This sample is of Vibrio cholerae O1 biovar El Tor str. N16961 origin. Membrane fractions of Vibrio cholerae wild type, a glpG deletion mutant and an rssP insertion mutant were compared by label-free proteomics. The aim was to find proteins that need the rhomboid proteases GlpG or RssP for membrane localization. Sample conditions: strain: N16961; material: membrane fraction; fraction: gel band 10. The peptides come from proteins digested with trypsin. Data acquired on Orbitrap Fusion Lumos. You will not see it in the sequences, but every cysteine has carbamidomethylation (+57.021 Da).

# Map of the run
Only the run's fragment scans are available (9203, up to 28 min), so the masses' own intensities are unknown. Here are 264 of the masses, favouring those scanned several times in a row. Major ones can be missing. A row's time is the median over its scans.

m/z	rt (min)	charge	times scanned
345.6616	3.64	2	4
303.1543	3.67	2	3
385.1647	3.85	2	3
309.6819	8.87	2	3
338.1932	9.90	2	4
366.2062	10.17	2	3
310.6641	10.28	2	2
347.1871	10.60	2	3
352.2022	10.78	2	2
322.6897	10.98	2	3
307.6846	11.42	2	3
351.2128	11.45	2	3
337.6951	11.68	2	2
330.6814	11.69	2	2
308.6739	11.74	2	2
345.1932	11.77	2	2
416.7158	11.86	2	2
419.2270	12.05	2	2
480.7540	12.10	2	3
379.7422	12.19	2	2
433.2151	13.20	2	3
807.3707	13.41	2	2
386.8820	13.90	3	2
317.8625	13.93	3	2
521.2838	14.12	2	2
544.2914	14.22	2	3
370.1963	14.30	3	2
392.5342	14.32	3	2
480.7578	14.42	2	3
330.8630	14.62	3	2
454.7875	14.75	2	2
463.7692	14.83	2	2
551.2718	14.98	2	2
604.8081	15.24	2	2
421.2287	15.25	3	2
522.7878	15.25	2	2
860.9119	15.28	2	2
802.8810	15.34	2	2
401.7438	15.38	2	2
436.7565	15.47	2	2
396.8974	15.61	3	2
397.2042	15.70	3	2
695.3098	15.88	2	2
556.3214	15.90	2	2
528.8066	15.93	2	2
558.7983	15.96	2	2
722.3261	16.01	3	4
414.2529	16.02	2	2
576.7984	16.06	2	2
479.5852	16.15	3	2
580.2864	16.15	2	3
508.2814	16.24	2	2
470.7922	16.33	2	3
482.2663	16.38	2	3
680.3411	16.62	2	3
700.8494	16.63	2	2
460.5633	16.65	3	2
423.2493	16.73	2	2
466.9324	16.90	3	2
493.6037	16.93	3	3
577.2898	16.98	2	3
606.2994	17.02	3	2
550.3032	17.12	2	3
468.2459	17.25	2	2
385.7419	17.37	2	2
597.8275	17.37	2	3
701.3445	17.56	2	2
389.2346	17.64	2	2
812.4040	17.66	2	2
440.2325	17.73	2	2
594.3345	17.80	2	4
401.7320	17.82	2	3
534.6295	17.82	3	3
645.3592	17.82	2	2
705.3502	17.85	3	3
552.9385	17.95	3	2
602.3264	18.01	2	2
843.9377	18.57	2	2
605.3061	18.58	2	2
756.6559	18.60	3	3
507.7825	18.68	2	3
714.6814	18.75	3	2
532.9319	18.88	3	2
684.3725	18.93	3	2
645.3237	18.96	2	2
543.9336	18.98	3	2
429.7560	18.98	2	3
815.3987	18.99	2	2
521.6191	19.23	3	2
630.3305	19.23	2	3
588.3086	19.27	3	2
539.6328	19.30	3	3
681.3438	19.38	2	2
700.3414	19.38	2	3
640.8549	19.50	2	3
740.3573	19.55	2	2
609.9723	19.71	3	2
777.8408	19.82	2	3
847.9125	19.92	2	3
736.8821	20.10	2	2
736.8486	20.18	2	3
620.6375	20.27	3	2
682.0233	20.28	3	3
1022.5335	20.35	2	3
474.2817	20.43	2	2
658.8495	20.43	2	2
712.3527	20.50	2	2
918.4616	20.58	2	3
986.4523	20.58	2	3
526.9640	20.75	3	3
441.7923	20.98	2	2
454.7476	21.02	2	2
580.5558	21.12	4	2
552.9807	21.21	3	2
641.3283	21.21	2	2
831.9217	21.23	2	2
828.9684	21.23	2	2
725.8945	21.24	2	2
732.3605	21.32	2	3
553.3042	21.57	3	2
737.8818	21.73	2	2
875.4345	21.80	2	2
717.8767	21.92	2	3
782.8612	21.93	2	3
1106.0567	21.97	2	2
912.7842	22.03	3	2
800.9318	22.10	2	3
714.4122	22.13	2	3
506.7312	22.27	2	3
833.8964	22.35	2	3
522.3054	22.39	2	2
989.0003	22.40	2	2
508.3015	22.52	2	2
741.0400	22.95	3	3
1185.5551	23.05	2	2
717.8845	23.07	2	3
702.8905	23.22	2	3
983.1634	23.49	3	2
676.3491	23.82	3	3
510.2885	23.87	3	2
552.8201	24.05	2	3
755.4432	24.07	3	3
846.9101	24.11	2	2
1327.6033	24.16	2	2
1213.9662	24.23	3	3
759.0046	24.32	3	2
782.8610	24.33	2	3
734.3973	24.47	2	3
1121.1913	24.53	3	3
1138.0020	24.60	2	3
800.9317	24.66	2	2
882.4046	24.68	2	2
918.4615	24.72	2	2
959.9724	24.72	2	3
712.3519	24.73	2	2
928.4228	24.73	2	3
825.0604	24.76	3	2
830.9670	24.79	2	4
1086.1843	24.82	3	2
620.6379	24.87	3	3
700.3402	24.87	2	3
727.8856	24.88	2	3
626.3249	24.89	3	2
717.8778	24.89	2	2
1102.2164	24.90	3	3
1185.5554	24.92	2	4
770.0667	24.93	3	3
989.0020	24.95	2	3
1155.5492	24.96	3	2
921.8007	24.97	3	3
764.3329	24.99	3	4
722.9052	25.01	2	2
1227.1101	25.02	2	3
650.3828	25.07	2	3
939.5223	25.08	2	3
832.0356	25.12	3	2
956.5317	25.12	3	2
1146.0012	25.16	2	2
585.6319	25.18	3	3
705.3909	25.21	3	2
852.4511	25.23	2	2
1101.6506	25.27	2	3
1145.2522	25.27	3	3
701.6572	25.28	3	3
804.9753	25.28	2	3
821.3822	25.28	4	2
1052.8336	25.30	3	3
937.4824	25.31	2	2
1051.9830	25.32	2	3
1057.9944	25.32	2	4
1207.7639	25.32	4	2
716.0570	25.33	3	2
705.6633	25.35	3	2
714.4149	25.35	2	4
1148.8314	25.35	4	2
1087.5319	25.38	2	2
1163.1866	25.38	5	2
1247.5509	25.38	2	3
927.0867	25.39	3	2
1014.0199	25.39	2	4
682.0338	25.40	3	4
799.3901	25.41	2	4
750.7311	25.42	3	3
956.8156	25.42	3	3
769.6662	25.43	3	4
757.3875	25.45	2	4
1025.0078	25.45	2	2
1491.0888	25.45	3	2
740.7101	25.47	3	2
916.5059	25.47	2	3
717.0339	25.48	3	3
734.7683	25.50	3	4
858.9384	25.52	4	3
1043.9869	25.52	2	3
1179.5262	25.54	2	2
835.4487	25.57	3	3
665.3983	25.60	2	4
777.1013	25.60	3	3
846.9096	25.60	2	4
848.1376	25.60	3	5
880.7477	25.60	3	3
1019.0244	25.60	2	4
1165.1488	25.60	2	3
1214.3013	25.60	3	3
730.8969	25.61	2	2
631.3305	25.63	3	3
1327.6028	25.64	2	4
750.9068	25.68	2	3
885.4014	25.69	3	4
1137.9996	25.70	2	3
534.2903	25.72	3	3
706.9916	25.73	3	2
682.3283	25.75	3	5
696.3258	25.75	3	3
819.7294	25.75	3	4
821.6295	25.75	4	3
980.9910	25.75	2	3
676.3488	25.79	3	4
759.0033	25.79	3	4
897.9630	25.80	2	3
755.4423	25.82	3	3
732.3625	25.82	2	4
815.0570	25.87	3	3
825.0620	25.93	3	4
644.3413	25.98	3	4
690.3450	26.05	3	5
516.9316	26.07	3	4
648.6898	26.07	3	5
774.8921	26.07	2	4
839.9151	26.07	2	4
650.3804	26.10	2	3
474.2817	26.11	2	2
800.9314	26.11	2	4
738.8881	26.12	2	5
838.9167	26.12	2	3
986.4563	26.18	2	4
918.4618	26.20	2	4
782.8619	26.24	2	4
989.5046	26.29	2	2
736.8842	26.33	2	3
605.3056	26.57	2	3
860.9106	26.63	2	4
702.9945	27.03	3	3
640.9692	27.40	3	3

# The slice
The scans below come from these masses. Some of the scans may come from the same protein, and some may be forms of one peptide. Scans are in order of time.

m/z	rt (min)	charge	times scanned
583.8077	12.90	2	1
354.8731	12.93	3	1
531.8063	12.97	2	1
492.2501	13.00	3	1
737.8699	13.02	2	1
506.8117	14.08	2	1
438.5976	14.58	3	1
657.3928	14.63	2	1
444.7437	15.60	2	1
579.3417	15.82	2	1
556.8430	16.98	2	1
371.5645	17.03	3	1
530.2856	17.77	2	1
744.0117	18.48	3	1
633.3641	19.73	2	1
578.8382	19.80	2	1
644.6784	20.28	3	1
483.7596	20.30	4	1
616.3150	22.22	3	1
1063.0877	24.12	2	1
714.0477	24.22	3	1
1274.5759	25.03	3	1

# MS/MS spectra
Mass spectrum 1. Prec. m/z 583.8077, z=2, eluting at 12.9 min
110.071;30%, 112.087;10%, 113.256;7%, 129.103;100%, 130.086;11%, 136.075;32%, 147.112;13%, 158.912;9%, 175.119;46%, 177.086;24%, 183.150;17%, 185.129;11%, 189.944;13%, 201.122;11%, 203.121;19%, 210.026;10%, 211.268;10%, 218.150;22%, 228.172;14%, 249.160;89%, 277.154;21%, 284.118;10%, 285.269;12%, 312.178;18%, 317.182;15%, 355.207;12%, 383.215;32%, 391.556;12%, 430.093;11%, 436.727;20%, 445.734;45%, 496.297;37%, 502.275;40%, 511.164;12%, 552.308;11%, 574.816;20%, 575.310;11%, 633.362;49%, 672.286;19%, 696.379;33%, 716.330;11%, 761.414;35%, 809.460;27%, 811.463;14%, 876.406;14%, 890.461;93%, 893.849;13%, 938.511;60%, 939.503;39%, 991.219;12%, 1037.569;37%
Leading candidate: YIEQHLAHR
Match probability: 99%
Interpreted peaks: 890.461 (y7), 249.160 (a2), 633.362 (y5), 175.119 (y1), 445.734 (y7^2), 502.275 (y8^2), 496.297 (y4), 761.414 (y6), 383.215 (y3), 136.075 (imm. Y), 110.071 (imm. H), 277.154 (b2), 436.727 (y7-H2O^2), 312.178 (y2), 317.182 (y5^2), 185.129 (internal LA), 112.087 (imm. R-NH3)

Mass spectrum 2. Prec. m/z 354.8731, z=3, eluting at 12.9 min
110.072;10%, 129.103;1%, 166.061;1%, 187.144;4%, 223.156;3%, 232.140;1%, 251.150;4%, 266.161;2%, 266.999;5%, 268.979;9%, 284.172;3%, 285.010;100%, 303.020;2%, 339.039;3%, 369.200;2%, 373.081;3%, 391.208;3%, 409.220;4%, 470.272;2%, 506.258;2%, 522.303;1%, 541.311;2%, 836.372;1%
Leading candidate: HISALASVHK
Match probability: 99%
Interpreted peaks: 110.072 (imm. H), 251.150 (b2), 409.220 (b4), 284.172 (y2), 223.156 (a2), 391.208 (b4-H2O), 541.311 (y5), 470.272 (y4), 266.161 (y2-H2O), 522.303 (b5), 129.103 (y1-H2O)

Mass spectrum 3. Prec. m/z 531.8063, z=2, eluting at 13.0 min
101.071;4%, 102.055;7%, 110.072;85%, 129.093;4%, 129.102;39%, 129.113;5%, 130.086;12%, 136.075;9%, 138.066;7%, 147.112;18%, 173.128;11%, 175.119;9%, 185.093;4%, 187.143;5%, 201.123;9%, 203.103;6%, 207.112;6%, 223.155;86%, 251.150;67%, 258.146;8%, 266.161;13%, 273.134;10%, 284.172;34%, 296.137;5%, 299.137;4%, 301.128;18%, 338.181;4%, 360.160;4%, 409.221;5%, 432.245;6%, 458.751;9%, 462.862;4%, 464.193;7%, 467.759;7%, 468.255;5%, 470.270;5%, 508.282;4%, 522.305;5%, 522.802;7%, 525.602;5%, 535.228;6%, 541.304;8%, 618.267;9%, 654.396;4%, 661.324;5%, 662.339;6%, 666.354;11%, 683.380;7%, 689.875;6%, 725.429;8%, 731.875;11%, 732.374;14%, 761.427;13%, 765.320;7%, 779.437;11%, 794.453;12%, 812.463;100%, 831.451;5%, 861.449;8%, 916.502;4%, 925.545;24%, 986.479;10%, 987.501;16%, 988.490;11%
Same neutral mass as scan 2, at another charge and at about the same time. Recurring here: that scan's b2, b4, b5, y2, y4 and y5.
Leading candidate: HISALASVHK
Match probability: 99%
Interpreted peaks: 812.463 (y8), 223.155 (a2), 110.072 (imm. H), 251.150 (b2), 129.102 (y1-H2O), 284.172 (y2), 925.545 (y9), 147.112 (y1), 266.161 (y2-H2O), 761.427 (b8-H2O), 130.086 (y1-NH3), 794.453 (y8-H2O), 173.128 (internal IS-CO), 779.437 (b8), 458.751 (b9^2), 201.123 (internal IS), 258.146 (internal ASV), 725.429 (y7), 541.304 (y5), 522.802 (prec-H2O^2), 470.270 (y4), 409.221 (b4), 522.305 (b5), 916.502 (b9), 654.396 (y6), 338.181 (b3)
Looks chimeric with: HYYATEM(+15.99)SAHIQK, 3+, precursor 532.25. Ions: 301.128 (b2), 464.193 (b3), 535.228 (b4), 683.380 (y6), 765.320 (b6)

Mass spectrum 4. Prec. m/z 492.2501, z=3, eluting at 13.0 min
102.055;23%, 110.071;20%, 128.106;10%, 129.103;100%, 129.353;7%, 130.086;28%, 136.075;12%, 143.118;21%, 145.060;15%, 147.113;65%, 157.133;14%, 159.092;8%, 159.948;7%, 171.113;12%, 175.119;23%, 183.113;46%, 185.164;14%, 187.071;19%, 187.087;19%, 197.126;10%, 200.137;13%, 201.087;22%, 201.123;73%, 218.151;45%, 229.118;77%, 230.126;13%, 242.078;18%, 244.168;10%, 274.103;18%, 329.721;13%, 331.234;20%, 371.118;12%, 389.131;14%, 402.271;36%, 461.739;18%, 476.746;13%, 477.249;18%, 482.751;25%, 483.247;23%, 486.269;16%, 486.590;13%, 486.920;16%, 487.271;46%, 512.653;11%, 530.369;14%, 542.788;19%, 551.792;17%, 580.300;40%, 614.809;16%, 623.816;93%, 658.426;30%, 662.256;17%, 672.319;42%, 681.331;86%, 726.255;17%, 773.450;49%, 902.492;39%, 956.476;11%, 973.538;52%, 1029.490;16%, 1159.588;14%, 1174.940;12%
Leading candidate: LDSGEAEDQKALAK
Match probability: 99%
Interpreted peaks: 129.103 (y1-H2O), 623.816 (y12^2), 681.331 (y13^2), 229.118 (b2), 201.123 (a2), 147.113 (y1), 973.538 (y9), 773.450 (y7), 487.271 (y9^2), 218.151 (y2), 672.319 (y13-H2O^2), 580.300 (y11^2), 902.492 (y8), 402.271 (y4), 658.426 (y6), 130.086 (y1-NH3), 102.055 (imm. E), 201.087 (internal EA), 331.234 (y3), 187.071 (internal GE), 542.788 (y10-H2O^2), 274.103 (internal SGE), 551.792 (y10^2), 614.809 (y12-H2O^2), 145.060 (internal SG), 1159.588 (y11), 530.369 (y5), 389.131 (internal DSGE), 200.137 (y2-H2O), 329.721 (y6^2)

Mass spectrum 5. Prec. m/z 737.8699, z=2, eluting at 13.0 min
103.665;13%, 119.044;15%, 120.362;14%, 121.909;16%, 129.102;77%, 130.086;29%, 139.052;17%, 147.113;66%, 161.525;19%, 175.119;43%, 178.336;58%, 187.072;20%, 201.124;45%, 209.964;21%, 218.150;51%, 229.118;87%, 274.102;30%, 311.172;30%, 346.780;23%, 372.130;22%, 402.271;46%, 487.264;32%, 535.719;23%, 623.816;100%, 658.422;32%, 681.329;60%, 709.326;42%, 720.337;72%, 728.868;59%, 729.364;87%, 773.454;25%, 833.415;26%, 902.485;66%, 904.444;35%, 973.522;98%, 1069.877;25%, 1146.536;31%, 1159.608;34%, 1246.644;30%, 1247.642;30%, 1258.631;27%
Same neutral mass as scan 4, at another charge and at about the same time. Shared peaks include that scan's y6, y7, y8, y9, y9^2, y11, y12^2 and y13^2.
Leading candidate: LDSGEAEDQKALAK
Match probability: 99%
Interpreted peaks: 623.816 (y12^2), 973.522 (y9), 729.364 (prec-NH3^2), 229.118 (b2), 129.102 (y1-H2O), 147.113 (y1), 902.485 (y8), 681.329 (y13^2), 728.868 (prec-H2O^2), 218.150 (y2), 402.271 (y4), 201.124 (a2), 1159.608 (y11), 658.422 (y6), 487.264 (y9^2), 274.102 (internal SGE), 1247.642 (y12 isotope), 1246.644 (y12), 130.086 (y1-NH3), 773.454 (y7), 187.072 (internal GE)

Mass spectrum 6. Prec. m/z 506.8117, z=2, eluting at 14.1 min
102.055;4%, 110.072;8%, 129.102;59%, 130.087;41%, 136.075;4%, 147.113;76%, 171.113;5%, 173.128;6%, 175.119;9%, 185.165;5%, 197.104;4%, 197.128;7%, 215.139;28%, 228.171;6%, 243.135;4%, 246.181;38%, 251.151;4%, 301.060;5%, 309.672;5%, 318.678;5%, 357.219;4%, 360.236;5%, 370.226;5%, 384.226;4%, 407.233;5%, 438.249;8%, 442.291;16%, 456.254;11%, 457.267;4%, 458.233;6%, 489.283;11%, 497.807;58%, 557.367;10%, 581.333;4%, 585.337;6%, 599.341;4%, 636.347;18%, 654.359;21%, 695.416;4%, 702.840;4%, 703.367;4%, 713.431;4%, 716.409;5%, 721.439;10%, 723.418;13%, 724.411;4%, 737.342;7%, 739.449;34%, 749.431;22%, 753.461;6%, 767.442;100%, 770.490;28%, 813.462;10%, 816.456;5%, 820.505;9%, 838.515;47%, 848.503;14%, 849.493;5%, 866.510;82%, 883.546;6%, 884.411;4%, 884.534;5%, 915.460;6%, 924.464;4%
Leading candidate: ELGRPTIVK
Match probability: 99%
Interpreted peaks: 767.442 (b7), 866.510 (b8), 147.113 (y1), 129.102 (y1-H2O), 497.807 (prec-H2O^2), 838.515 (a8), 130.087 (y1-NH3), 246.181 (y2), 739.449 (a7), 770.490 (y7), 215.139 (a2), 749.431 (b7-H2O), 654.359 (b6), 636.347 (b6-H2O), 442.291 (y8^2), 848.503 (b8-H2O), 456.254 (b4), 557.367 (y5), 438.249 (b4-H2O), 228.171 (y2-H2O), 753.461 (y7-NH3), 849.493 (b8-NH3), 318.678 (b6-H2O^2), 171.113 (internal LG), 384.226 (b7^2), 243.135 (b2), 102.055 (a1)

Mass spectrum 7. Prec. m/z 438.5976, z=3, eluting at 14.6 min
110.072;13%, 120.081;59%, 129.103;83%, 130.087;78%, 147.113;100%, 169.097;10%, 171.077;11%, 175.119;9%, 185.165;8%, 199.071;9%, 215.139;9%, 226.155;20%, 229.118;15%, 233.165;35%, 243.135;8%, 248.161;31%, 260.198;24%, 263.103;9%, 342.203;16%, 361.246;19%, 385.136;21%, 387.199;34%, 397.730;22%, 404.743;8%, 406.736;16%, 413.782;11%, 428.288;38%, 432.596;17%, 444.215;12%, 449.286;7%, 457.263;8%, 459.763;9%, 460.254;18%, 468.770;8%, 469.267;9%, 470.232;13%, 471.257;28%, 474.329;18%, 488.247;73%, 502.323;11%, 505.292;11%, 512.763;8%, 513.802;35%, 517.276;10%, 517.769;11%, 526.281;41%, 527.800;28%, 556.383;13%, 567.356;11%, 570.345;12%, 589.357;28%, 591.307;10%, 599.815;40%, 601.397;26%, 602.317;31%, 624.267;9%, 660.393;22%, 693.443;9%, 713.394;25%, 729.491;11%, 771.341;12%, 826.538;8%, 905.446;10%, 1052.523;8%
Leading candidate: RTETPKVELIK
Match probability: 99%
Interpreted peaks: 147.113 (y1), 129.103 (y1-H2O), 130.087 (y1-NH3), 488.247 (b4), 387.199 (b3), 471.257 (b8^2), 527.800 (b9^2), 601.397 (y5), 713.394 (b6), 260.198 (y2), 397.730 (b7-H2O^2), 460.254 (a4), 432.596 (prec-H2O^3), 342.203 (internal VEL), 406.736 (b7^2), 470.232 (b4-H2O), 729.491 (y6), 502.323 (y4), 826.538 (y7)
Looks chimeric with: LFDENHKPAIK, 3+, precursor 437.91. Ions: 428.288 (y4), 556.383 (y5), 693.443 (y6), 1052.523 (b9)

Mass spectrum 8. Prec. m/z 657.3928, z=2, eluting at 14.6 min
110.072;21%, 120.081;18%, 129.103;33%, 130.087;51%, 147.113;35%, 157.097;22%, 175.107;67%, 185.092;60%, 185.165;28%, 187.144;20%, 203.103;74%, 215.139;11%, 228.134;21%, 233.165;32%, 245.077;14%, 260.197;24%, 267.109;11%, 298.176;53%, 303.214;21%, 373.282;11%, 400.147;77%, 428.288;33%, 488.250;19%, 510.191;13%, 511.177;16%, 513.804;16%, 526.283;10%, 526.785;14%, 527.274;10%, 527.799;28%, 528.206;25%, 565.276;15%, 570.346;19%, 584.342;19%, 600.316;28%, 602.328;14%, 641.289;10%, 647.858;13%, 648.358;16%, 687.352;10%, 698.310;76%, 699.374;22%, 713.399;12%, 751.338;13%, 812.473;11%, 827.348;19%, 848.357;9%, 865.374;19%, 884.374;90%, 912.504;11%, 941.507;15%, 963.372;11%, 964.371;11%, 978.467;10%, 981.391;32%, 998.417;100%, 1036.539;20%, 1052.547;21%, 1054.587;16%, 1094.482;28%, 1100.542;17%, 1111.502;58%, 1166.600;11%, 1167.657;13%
Same neutral mass as scan 7, at another charge and at about the same time. The peaks in common include scan 7's b4, b6, b9^2, y1 and y2.
Leading candidate: RTETPKVELIK
Match probability: 99%
Interpreted peaks: 130.087 (y1-NH3), 147.113 (y1), 129.103 (y1-H2O), 527.799 (b9^2), 260.197 (y2), 488.250 (b4), 584.342 (b10^2), 570.346 (y10-H2O^2), 1054.587 (b9), 941.507 (b8), 713.399 (b6), 812.473 (b7), 373.282 (y3)

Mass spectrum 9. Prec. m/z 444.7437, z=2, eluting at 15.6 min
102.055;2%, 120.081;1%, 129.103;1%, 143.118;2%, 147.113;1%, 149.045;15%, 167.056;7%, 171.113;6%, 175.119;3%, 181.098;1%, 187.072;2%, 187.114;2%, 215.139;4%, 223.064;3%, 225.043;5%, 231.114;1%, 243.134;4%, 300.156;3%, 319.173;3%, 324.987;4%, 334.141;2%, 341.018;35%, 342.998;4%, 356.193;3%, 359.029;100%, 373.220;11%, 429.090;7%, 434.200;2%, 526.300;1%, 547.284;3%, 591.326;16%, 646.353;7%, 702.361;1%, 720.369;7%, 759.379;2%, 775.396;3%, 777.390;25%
Leading candidate: IEVLDGSR
Match probability: 90%
Interpreted peaks: 646.353 (y6), 243.134 (b2), 215.139 (a2), 775.396 (y7), 319.173 (y3), 547.284 (y5), 175.119 (y1), 102.055 (imm. E), 434.200 (y4)

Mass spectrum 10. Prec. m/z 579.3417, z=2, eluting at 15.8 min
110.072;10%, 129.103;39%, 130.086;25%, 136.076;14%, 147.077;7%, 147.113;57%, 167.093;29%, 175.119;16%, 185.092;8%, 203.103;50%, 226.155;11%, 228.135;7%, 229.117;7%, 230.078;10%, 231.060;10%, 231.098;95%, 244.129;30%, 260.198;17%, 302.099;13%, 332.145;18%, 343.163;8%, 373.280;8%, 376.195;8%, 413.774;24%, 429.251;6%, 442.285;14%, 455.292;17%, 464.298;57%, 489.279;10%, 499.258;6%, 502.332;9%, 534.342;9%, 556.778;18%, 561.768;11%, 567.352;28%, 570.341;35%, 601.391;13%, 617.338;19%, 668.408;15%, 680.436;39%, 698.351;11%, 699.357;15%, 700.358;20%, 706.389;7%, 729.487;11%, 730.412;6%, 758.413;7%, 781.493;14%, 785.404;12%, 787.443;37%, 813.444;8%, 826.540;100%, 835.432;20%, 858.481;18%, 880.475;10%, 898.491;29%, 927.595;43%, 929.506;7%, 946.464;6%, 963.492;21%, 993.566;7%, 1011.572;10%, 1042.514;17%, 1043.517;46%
Compared with scan 7, this peptide measures about 156.10 Da lighter. Recurring here: that scan's y1, y2, y5, y6 and y7. Moved by the same mass: that scan's b3 to 231.098 (b2 here), b4 to 332.145 (b3 here).
Leading candidate: TETPKVELIK
Match probability: 99%
Interpreted peaks: 826.540 (y7), 231.098 (b2), 147.113 (y1), 464.298 (y8^2), 203.103 (a2), 927.595 (y8), 680.436 (internal PKVELI), 129.103 (y1-H2O), 570.341 (prec-H2O^2), 898.491 (b8), 567.352 (internal PKVEL), 130.086 (y1-NH3), 413.774 (y7^2), 332.145 (b3), 260.198 (y2), 455.292 (y8-H2O^2), 601.391 (y5), 785.404 (b7), 226.155 (internal PK), 729.487 (y6), 1011.572 (b9), 880.475 (b8-H2O), 373.280 (y3), 993.566 (b9-H2O), 229.117 (internal VE)
Looks chimeric with: DDAAGLQISNR, 2+, precursor 580.28. Ions: 175.119 (y1), 231.060 (b2), 302.099 (b3), 376.195 (y3), 489.279 (y4), 617.338 (y5), 787.443 (y7), 858.481 (y8)

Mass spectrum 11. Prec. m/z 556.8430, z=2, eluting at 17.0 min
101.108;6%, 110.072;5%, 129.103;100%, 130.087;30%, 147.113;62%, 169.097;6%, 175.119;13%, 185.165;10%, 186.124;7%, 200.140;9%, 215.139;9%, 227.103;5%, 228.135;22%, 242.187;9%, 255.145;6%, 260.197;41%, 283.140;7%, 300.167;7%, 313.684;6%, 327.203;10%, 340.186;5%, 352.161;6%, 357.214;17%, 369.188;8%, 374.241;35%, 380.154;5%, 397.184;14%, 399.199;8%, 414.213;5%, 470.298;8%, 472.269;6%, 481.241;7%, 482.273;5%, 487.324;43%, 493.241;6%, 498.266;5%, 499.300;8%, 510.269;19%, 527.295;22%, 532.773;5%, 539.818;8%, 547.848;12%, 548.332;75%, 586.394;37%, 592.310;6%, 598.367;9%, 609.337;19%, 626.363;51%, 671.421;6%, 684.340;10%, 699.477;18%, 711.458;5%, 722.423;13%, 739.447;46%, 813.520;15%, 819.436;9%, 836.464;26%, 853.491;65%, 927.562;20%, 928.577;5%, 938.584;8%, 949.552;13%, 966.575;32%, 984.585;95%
Leading candidate: KGNNLVLNLK
Match probability: 99%
Interpreted peaks: 129.103 (y1-H2O), 984.585 (y9), 548.332 (prec-NH3^2), 853.491 (b8), 147.113 (y1), 626.363 (b6), 739.447 (b7), 487.324 (y4), 260.197 (y2), 586.394 (y5), 374.241 (y3), 966.575 (b9), 130.087 (y1-NH3), 836.464 (b8-NH3), 527.295 (b5), 228.135 (internal NL), 927.562 (y8), 510.269 (b5-NH3), 609.337 (b6-NH3), 699.477 (y6), 357.214 (y3-NH3), 813.520 (y7), 397.184 (b4-NH3), 722.423 (b7-NH3), 949.552 (b9-NH3), 327.203 (internal NLV), 598.367 (a6), 200.140 (internal NL-CO), 242.187 (y2-H2O), 470.298 (y4-NH3), 499.300 (a5), 399.199 (internal GNNL), 938.584 (a9), 283.140 (b3-NH3), 186.124 (b2), 300.167 (b3), 255.145 (b5-H2O^2), 313.684 (b6^2), 169.097 (b2-NH3), 101.108 (a1), 711.458 (a7), 414.213 (b4)

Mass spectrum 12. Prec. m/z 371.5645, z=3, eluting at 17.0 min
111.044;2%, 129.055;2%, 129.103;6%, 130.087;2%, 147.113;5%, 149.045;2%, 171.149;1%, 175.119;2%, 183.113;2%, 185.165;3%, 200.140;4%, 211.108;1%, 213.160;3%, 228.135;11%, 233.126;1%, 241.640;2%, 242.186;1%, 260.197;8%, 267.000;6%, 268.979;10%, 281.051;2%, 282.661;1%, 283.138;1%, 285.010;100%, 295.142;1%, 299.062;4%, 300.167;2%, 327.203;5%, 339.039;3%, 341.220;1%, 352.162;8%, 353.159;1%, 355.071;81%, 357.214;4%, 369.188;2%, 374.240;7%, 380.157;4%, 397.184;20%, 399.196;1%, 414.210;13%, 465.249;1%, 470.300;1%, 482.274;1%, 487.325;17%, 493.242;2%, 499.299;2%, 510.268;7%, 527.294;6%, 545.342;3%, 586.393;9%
The same neutral mass as scan 11, at another charge and at about the same time. Recurring here: that scan's b3, b4, b5, y1, y2, y3, y4 and y5.
Leading candidate: KGNNLVLNLK
Match probability: 99%
Interpreted peaks: 397.184 (b4-NH3), 487.325 (y4), 414.210 (b4), 586.393 (y5), 260.197 (y2), 374.240 (y3), 510.268 (b5-NH3), 129.103 (y1-H2O), 527.294 (b5), 327.203 (internal NLV), 147.113 (y1), 357.214 (y3-NH3), 499.299 (a5), 300.167 (b3), 130.087 (y1-NH3), 341.220 (internal LNL), 242.186 (y2-H2O), 283.138 (b3-NH3), 470.300 (y4-NH3)

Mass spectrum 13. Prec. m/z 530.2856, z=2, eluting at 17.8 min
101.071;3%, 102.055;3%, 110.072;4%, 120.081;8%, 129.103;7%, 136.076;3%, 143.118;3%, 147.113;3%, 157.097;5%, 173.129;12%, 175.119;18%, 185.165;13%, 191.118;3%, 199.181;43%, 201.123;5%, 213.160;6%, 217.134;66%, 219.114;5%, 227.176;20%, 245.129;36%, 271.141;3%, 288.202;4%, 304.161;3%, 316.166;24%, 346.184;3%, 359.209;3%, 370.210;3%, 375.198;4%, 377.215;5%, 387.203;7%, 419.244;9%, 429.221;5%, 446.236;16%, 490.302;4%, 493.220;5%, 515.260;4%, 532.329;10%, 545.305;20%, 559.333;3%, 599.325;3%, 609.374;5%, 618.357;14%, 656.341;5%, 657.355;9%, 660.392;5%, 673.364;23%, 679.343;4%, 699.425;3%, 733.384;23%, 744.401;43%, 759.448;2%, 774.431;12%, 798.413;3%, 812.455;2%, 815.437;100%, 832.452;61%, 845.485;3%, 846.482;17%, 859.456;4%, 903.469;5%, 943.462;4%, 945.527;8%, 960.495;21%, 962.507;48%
Leading candidate: VGENQLMLR
Match probability: 90%
Interpreted peaks: 960.495 (y8), 175.119 (y1), 774.431 (y6), 532.329 (y4), 419.244 (y3), 129.103 (a2), 660.392 (y5), 903.469 (y7), 157.097 (b2), 288.202 (y2), 943.462 (y8-NH3), 101.071 (imm. Q), 102.055 (imm. E)

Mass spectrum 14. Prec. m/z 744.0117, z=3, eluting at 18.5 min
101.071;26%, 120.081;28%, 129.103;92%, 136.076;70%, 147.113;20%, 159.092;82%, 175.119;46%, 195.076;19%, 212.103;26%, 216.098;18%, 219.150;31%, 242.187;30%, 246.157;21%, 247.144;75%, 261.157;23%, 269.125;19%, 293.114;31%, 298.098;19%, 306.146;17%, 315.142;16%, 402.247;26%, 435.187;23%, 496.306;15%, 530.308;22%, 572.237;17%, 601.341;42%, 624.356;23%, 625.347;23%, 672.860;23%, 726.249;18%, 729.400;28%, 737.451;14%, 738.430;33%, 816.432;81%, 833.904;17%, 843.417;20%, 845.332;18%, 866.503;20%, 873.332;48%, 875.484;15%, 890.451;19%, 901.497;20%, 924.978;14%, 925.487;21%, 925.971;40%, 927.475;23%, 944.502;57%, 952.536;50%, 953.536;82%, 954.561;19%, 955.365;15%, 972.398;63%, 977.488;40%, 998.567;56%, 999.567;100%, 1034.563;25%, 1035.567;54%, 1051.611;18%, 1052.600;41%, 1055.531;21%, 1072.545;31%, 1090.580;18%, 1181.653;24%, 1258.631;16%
Leading candidate: CHQENGFVWQQSQAQGVAR
Match probability: 99%
Interpreted peaks: 159.092 (imm. W), 816.432 (y8), 972.398 (b8), 944.502 (y9), 873.332 (b7), 175.119 (y1), 601.341 (y6), 1072.545 (y10), 729.400 (y7), 120.081 (imm. F), 402.247 (y4), 101.071 (imm. Q), 927.475 (y9-NH3), 530.308 (y5), 246.157 (y2), 1055.531 (y10-NH3), 298.098 (b2), 845.332 (a7), 1258.631 (y11), 955.365 (b8-NH3)
Looks chimeric with: AAYEVSQLQHAIR, 2+, precursor 743.39. Ions: 306.146 (b3), 435.187 (b4), 624.356 (y5), 952.536 (y8)

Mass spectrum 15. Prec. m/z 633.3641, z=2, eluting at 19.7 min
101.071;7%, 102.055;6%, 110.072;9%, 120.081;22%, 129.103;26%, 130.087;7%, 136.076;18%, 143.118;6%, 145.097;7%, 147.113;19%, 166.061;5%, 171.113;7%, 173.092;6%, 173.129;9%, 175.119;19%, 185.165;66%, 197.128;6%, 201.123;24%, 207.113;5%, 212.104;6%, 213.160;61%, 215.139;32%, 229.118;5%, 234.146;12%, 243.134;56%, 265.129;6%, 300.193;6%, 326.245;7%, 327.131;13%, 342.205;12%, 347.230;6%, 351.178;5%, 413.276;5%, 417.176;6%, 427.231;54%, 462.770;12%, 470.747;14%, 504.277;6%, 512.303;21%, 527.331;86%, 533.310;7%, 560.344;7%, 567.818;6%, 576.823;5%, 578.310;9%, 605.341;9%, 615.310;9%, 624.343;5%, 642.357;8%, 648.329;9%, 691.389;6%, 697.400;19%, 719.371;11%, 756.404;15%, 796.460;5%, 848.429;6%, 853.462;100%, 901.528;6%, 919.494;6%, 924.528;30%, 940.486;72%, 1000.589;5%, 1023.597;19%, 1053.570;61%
Leading candidate: LVISPNDPAALR
Match probability: 99%
Interpreted peaks: 853.462 (y8), 527.331 (y5), 940.486 (y9), 185.165 (a2), 1053.570 (y10), 213.160 (b2), 427.231 (y8^2), 201.123 (internal IS), 175.119 (y1), 756.404 (y7), 470.747 (y9^2), 327.131 (internal PND), 173.129 (internal IS-CO), 642.357 (y6), 326.245 (b3), 567.818 (y11-H2O^2), 212.104 (internal PN), 300.193 (internal VIS), 413.276 (b4), 576.823 (y11^2), 624.343 (y6-H2O)

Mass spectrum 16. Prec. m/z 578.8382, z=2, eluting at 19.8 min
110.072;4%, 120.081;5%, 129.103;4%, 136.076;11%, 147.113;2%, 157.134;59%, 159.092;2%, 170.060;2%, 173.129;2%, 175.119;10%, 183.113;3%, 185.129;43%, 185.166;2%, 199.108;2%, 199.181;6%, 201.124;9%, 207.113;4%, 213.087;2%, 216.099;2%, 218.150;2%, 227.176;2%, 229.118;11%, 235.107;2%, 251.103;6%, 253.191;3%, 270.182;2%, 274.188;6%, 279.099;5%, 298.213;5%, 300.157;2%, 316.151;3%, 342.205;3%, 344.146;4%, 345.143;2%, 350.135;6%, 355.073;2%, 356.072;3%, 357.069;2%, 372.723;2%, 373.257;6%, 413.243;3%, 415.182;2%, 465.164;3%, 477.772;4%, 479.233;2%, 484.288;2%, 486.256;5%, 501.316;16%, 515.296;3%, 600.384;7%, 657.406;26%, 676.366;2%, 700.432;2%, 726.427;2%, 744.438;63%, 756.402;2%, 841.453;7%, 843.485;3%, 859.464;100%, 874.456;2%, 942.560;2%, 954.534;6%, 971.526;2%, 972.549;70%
Leading candidate: ALLDSGVQVVR
Match probability: 99%
Interpreted peaks: 859.464 (y8), 972.549 (y9), 744.438 (y7), 157.134 (a2), 185.129 (b2), 657.406 (y6), 501.316 (y4), 229.118 (internal LD), 175.119 (y1), 201.124 (internal LD-CO), 600.384 (y5), 841.453 (y8-H2O), 373.257 (y3), 199.181 (internal LL-CO), 954.534 (y9-H2O), 274.188 (y2), 298.213 (b3), 477.772 (y9-H2O^2), 316.151 (internal LDS), 413.243 (b4), 342.205 (internal LLD), 227.176 (internal LL), 484.288 (y4-NH3), 372.723 (y7^2), 726.427 (y7-H2O)

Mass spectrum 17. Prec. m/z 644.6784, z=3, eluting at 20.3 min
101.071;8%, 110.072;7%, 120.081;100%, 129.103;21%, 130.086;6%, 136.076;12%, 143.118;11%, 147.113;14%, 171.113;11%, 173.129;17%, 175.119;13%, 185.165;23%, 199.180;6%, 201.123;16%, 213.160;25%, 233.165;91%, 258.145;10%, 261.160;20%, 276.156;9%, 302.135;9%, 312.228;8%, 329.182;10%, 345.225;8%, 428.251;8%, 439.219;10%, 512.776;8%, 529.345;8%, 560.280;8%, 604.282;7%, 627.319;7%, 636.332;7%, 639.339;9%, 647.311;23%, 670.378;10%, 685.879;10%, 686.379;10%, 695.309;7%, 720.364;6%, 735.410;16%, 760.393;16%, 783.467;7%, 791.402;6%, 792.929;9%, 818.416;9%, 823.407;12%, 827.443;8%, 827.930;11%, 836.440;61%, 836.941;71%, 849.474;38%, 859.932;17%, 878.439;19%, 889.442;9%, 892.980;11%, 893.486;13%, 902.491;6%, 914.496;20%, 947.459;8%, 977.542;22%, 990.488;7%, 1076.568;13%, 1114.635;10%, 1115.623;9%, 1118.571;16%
Leading candidate: FLSDVANAHKPLSLYEK
Match probability: 99%
Interpreted peaks: 120.081 (imm. F), 233.165 (a2), 836.941 (y15^2 isotope), 836.440 (y15^2), 849.474 (y7), 129.103 (y1-H2O), 261.160 (b2), 173.129 (internal LS-CO), 201.123 (internal LS), 735.410 (y13^2), 147.113 (y1), 893.486 (y16^2 isotope), 136.076 (imm. Y), 143.118 (internal VA-CO), 892.980 (y16^2), 171.113 (internal VA), 827.930 (y15-NH3^2), 258.145 (y2-H2O), 686.379 (y12^2 isotope), 439.219 (y3), 685.879 (y12^2), 1114.635 (y9), 818.416 (b8), 302.135 (internal SDV), 792.929 (y14^2), 276.156 (y2), 639.339 (y5), 827.443 (y15-H2O^2), 110.072 (imm. H), 130.086 (y1-NH3)
Looks chimeric with: KVDVEVISATELSEQQR, 3+, precursor 644.34. Ions: 175.119 (y1), 560.280 (y4), 647.311 (y5), 670.378 (b6), 760.393 (y6), 783.467 (b7), 889.442 (y7), 990.488 (y8)

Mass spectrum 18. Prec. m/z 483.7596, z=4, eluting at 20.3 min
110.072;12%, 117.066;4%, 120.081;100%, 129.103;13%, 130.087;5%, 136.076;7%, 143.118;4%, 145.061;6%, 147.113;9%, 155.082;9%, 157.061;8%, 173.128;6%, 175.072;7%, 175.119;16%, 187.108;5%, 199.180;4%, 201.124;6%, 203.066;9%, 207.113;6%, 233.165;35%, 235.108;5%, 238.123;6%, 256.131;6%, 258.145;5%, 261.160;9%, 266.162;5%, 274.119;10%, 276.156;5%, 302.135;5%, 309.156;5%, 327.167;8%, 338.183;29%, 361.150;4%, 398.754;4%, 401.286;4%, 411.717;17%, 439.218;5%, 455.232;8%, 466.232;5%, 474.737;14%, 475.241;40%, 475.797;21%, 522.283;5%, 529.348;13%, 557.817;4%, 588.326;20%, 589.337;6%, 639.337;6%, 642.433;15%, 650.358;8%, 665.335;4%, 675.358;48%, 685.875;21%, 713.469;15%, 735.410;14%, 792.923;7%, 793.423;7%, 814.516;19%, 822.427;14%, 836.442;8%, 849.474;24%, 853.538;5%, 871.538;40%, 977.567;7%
Same neutral mass as scan 17, in a different charge state and at about the same time. The peaks in common include that scan's y2, y3, y5, y7, y12^2, y13^2, y14^2 and y15^2.
Leading candidate: FLSDVANAHKPLSLYEK
Match probability: 99%
Interpreted peaks: 120.081 (imm. F), 233.165 (a2), 849.474 (y7), 685.875 (y12^2), 735.410 (y13^2), 129.103 (y1-H2O), 110.072 (imm. H), 147.113 (y1), 261.160 (b2), 836.442 (y15^2), 650.358 (y11^2), 793.423 (y14^2 isotope), 136.076 (imm. Y), 977.567 (y8), 792.923 (y14^2), 639.337 (y5), 302.135 (internal SDV), 258.145 (y2-H2O), 276.156 (y2), 130.087 (y1-NH3), 439.218 (y3), 557.817 (y9^2)

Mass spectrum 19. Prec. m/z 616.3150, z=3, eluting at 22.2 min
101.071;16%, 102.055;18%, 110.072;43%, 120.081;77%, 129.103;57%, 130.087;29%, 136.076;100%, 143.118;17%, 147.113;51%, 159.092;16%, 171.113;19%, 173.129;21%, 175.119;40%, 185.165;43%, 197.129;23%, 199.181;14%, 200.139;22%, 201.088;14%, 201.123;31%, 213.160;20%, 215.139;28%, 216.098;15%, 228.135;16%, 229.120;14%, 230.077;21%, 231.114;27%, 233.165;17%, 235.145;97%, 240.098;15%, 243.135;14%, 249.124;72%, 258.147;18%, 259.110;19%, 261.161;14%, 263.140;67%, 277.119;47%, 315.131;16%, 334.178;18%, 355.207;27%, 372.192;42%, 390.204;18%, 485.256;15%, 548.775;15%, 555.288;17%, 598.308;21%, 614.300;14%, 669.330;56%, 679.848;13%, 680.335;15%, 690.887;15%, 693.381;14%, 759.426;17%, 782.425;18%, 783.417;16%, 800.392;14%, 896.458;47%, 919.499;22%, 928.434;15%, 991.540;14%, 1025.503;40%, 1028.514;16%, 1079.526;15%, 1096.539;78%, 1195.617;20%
Leading candidate: EFLVYVAENINAEHAK
Match probability: 99%
Interpreted peaks: 136.076 (imm. Y), 235.145 (internal VY-CO), 1096.539 (y10), 120.081 (imm. F), 249.124 (a2), 263.140 (internal VY), 129.103 (y1-H2O), 669.330 (y6), 147.113 (y1), 277.119 (b2), 896.458 (y8), 185.165 (internal LV-CO), 110.072 (imm. H), 372.192 (b3-H2O), 1025.503 (y9), 201.123 (y2-NH3), 130.087 (y1-NH3), 355.207 (y3), 200.139 (y2-H2O), 598.308 (y11^2), 213.160 (internal LV), 1195.617 (y11), 259.110 (b2-H2O), 171.113 (internal VA), 390.204 (b3), 102.055 (a1), 334.178 (internal YVA), 782.425 (y7), 555.288 (y5), 143.118 (internal VA-CO), 233.165 (internal FL-CO), 228.135 (internal NI), 315.131 (internal AEN), 1079.526 (y10-NH3), 548.775 (y10^2), 261.161 (internal FL), 201.088 (internal AE), 679.848 (y12^2)

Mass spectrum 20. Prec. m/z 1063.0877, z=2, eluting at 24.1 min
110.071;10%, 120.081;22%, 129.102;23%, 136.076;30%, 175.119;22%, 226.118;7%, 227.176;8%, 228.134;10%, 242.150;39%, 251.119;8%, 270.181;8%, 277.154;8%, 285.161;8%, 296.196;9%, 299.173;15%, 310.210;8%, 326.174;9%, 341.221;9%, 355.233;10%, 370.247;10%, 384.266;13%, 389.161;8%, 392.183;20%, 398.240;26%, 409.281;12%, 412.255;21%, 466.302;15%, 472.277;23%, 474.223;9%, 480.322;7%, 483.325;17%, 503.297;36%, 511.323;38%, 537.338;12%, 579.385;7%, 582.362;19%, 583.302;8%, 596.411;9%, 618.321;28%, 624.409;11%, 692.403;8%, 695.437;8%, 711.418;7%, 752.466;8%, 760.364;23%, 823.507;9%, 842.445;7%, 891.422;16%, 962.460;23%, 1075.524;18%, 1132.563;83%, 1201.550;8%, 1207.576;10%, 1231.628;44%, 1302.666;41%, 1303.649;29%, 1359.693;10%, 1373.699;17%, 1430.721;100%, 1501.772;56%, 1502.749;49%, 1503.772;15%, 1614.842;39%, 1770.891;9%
Leading candidate: GALLGVLAGAAVGLATGDDAKER
Match probability: 99%
Interpreted peaks: 1430.721 (y15), 1132.563 (y11), 1501.772 (y16), 1231.628 (y12), 1302.666 (y13), 1614.842 (y17), 242.150 (b3), 511.323 (b6), 503.297 (y4), 618.321 (y5), 962.460 (y9), 175.119 (y1), 412.255 (b5), 1373.699 (y14), 891.422 (y8), 299.173 (internal GAAV), 624.409 (b7), 355.233 (b4), 228.134 (internal AVG), 596.411 (a7), 341.221 (internal GVLA), 823.507 (b10), 270.181 (internal LGV), 227.176 (internal LL), 752.466 (b9)

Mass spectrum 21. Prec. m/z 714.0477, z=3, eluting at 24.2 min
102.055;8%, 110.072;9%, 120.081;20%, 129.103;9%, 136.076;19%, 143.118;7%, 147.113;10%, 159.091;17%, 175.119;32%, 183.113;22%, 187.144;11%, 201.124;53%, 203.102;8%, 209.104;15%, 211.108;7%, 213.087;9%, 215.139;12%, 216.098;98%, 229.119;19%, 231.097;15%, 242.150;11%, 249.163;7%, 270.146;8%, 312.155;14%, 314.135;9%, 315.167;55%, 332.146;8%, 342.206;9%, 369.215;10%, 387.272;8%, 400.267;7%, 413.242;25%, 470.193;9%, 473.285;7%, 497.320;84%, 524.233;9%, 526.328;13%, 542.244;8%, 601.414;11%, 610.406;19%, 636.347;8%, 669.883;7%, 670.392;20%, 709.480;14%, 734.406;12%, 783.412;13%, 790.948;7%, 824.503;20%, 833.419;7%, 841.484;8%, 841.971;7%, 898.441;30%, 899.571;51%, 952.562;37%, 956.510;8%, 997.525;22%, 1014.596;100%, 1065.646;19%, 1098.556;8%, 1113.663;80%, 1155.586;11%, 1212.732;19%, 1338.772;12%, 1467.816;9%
Leading candidate: EVTETIESWIQDVLPPKR
Match probability: 99%
Interpreted peaks: 497.320 (y4), 201.124 (a2), 952.562 (y8), 175.119 (y1), 997.525 (y17-NH3^2), 824.503 (y7), 1065.646 (y9), 229.119 (b2), 610.406 (y5), 159.091 (imm. W), 312.155 (b3-H2O), 709.480 (y6), 734.406 (y12^2), 1338.772 (y11), 1467.816 (y12), 314.135 (internal TET-H2O), 956.510 (y16^2), 542.244 (b5-H2O), 841.484 (y14^2), 102.055 (a1), 332.146 (internal TET), 400.267 (y3), 211.108 (b2-H2O), 249.163 (y4^2), 790.948 (y13^2), 669.883 (y11^2)
Looks chimeric with: TNVVDGQLTIIVR, 2+, precursor 714.41. Ions: 216.098 (b2), 315.167 (b3), 387.272 (y3), 899.571 (y8), 1014.596 (y9), 1113.663 (y10), 1212.732 (y11)

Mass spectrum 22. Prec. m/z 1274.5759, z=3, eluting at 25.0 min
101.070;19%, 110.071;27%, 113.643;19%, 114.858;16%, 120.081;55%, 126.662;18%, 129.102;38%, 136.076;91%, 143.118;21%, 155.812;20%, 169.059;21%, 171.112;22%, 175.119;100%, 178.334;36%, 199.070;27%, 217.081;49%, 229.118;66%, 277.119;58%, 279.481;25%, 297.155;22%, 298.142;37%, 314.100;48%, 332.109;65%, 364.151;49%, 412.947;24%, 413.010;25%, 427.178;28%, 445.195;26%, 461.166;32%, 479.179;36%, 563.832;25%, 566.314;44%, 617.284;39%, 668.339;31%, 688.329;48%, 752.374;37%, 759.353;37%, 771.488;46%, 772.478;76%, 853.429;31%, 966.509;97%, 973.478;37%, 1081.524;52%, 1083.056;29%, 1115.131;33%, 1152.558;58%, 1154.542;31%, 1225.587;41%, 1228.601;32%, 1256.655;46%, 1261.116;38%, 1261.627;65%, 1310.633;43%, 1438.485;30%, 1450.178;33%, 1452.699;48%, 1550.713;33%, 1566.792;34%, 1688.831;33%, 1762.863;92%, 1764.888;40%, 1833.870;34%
Leading candidate: unknown

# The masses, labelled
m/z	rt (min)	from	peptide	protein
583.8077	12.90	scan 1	YIEQHLAHR	Transcriptional regulator, AraC/XylS family (Q9KKM9)
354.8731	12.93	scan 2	HISALASVHK	Transcriptional regulator, AraC/XylS family (Q9KKM9)
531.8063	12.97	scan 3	HISALASVHK	Transcriptional regulator, AraC/XylS family (Q9KKM9)
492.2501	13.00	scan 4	LDSGEAEDQKALAK	ParB family protein (Q9KKJ3)
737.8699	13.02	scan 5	LDSGEAEDQKALAK	ParB family protein (Q9KKJ3)
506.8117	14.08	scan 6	ELGRPTIVK	ParB family protein (Q9KKJ3)
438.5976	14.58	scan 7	RTETPKVELIK	ParB family protein (Q9KKJ3)
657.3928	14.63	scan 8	RTETPKVELIK	ParB family protein (Q9KKJ3)
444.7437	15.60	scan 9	IEVLDGSR	ParB family protein (Q9KKJ3)
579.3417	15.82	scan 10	TETPKVELIK	ParB family protein (Q9KKJ3)
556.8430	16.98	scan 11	KGNNLVLNLK	ParB family protein (Q9KKJ3)
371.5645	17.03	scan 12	KGNNLVLNLK	ParB family protein (Q9KKJ3)
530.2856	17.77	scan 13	VGENQLMLR	Lipoprotein, putative (Q9KSR1)
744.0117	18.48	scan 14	CHQENGFVWQQSQAQGVAR	ParB family protein (Q9KKJ3)
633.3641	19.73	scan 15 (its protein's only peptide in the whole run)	LVISPNDPAALR	MSHA biogenesis protein MshO (H9L4R1) (rests on one peptide)
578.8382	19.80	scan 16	ALLDSGVQVVR	Lipoprotein, putative (Q9KSR1)
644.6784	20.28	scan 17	FLSDVANAHKPLSLYEK	ParB family protein (Q9KKJ3)
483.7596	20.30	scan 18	FLSDVANAHKPLSLYEK	ParB family protein (Q9KKJ3)
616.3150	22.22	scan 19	EFLVYVAENINAEHAK	ParB family protein (Q9KKJ3)
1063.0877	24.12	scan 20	GALLGVLAGAAVGLATGDDAKER	Lipoprotein, putative (Q9KSR1)
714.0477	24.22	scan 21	EVTETIESWIQDVLPPKR	ParB family protein (Q9KKJ3)
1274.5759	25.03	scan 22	no label	-

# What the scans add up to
- Scans 1, 2 and 3: 2 peptides of Transcriptional regulator, AraC/XylS family (VC_A1074, Q9KKM9). These scans cover residues 168-177 and 189-197 of its 287 residues.
- Scans 4, 5, 6, 7, 8, 9, 10, 11, 12, 14, 17, 18, 19 and 21: 10 peptides of ParB family protein (VC_A1114, Q9KKJ3). These scans cover residues 108-115, 126-158, 166-179, 210-218, 238-256, 260-287 and 295-304 of its 323 residues.
- Scans 13, 16 and 20: 3 peptides of Lipoprotein, putative (VC_1195, Q9KSR1). These scans cover residues 39-61 and 93-112 of its 223 residues.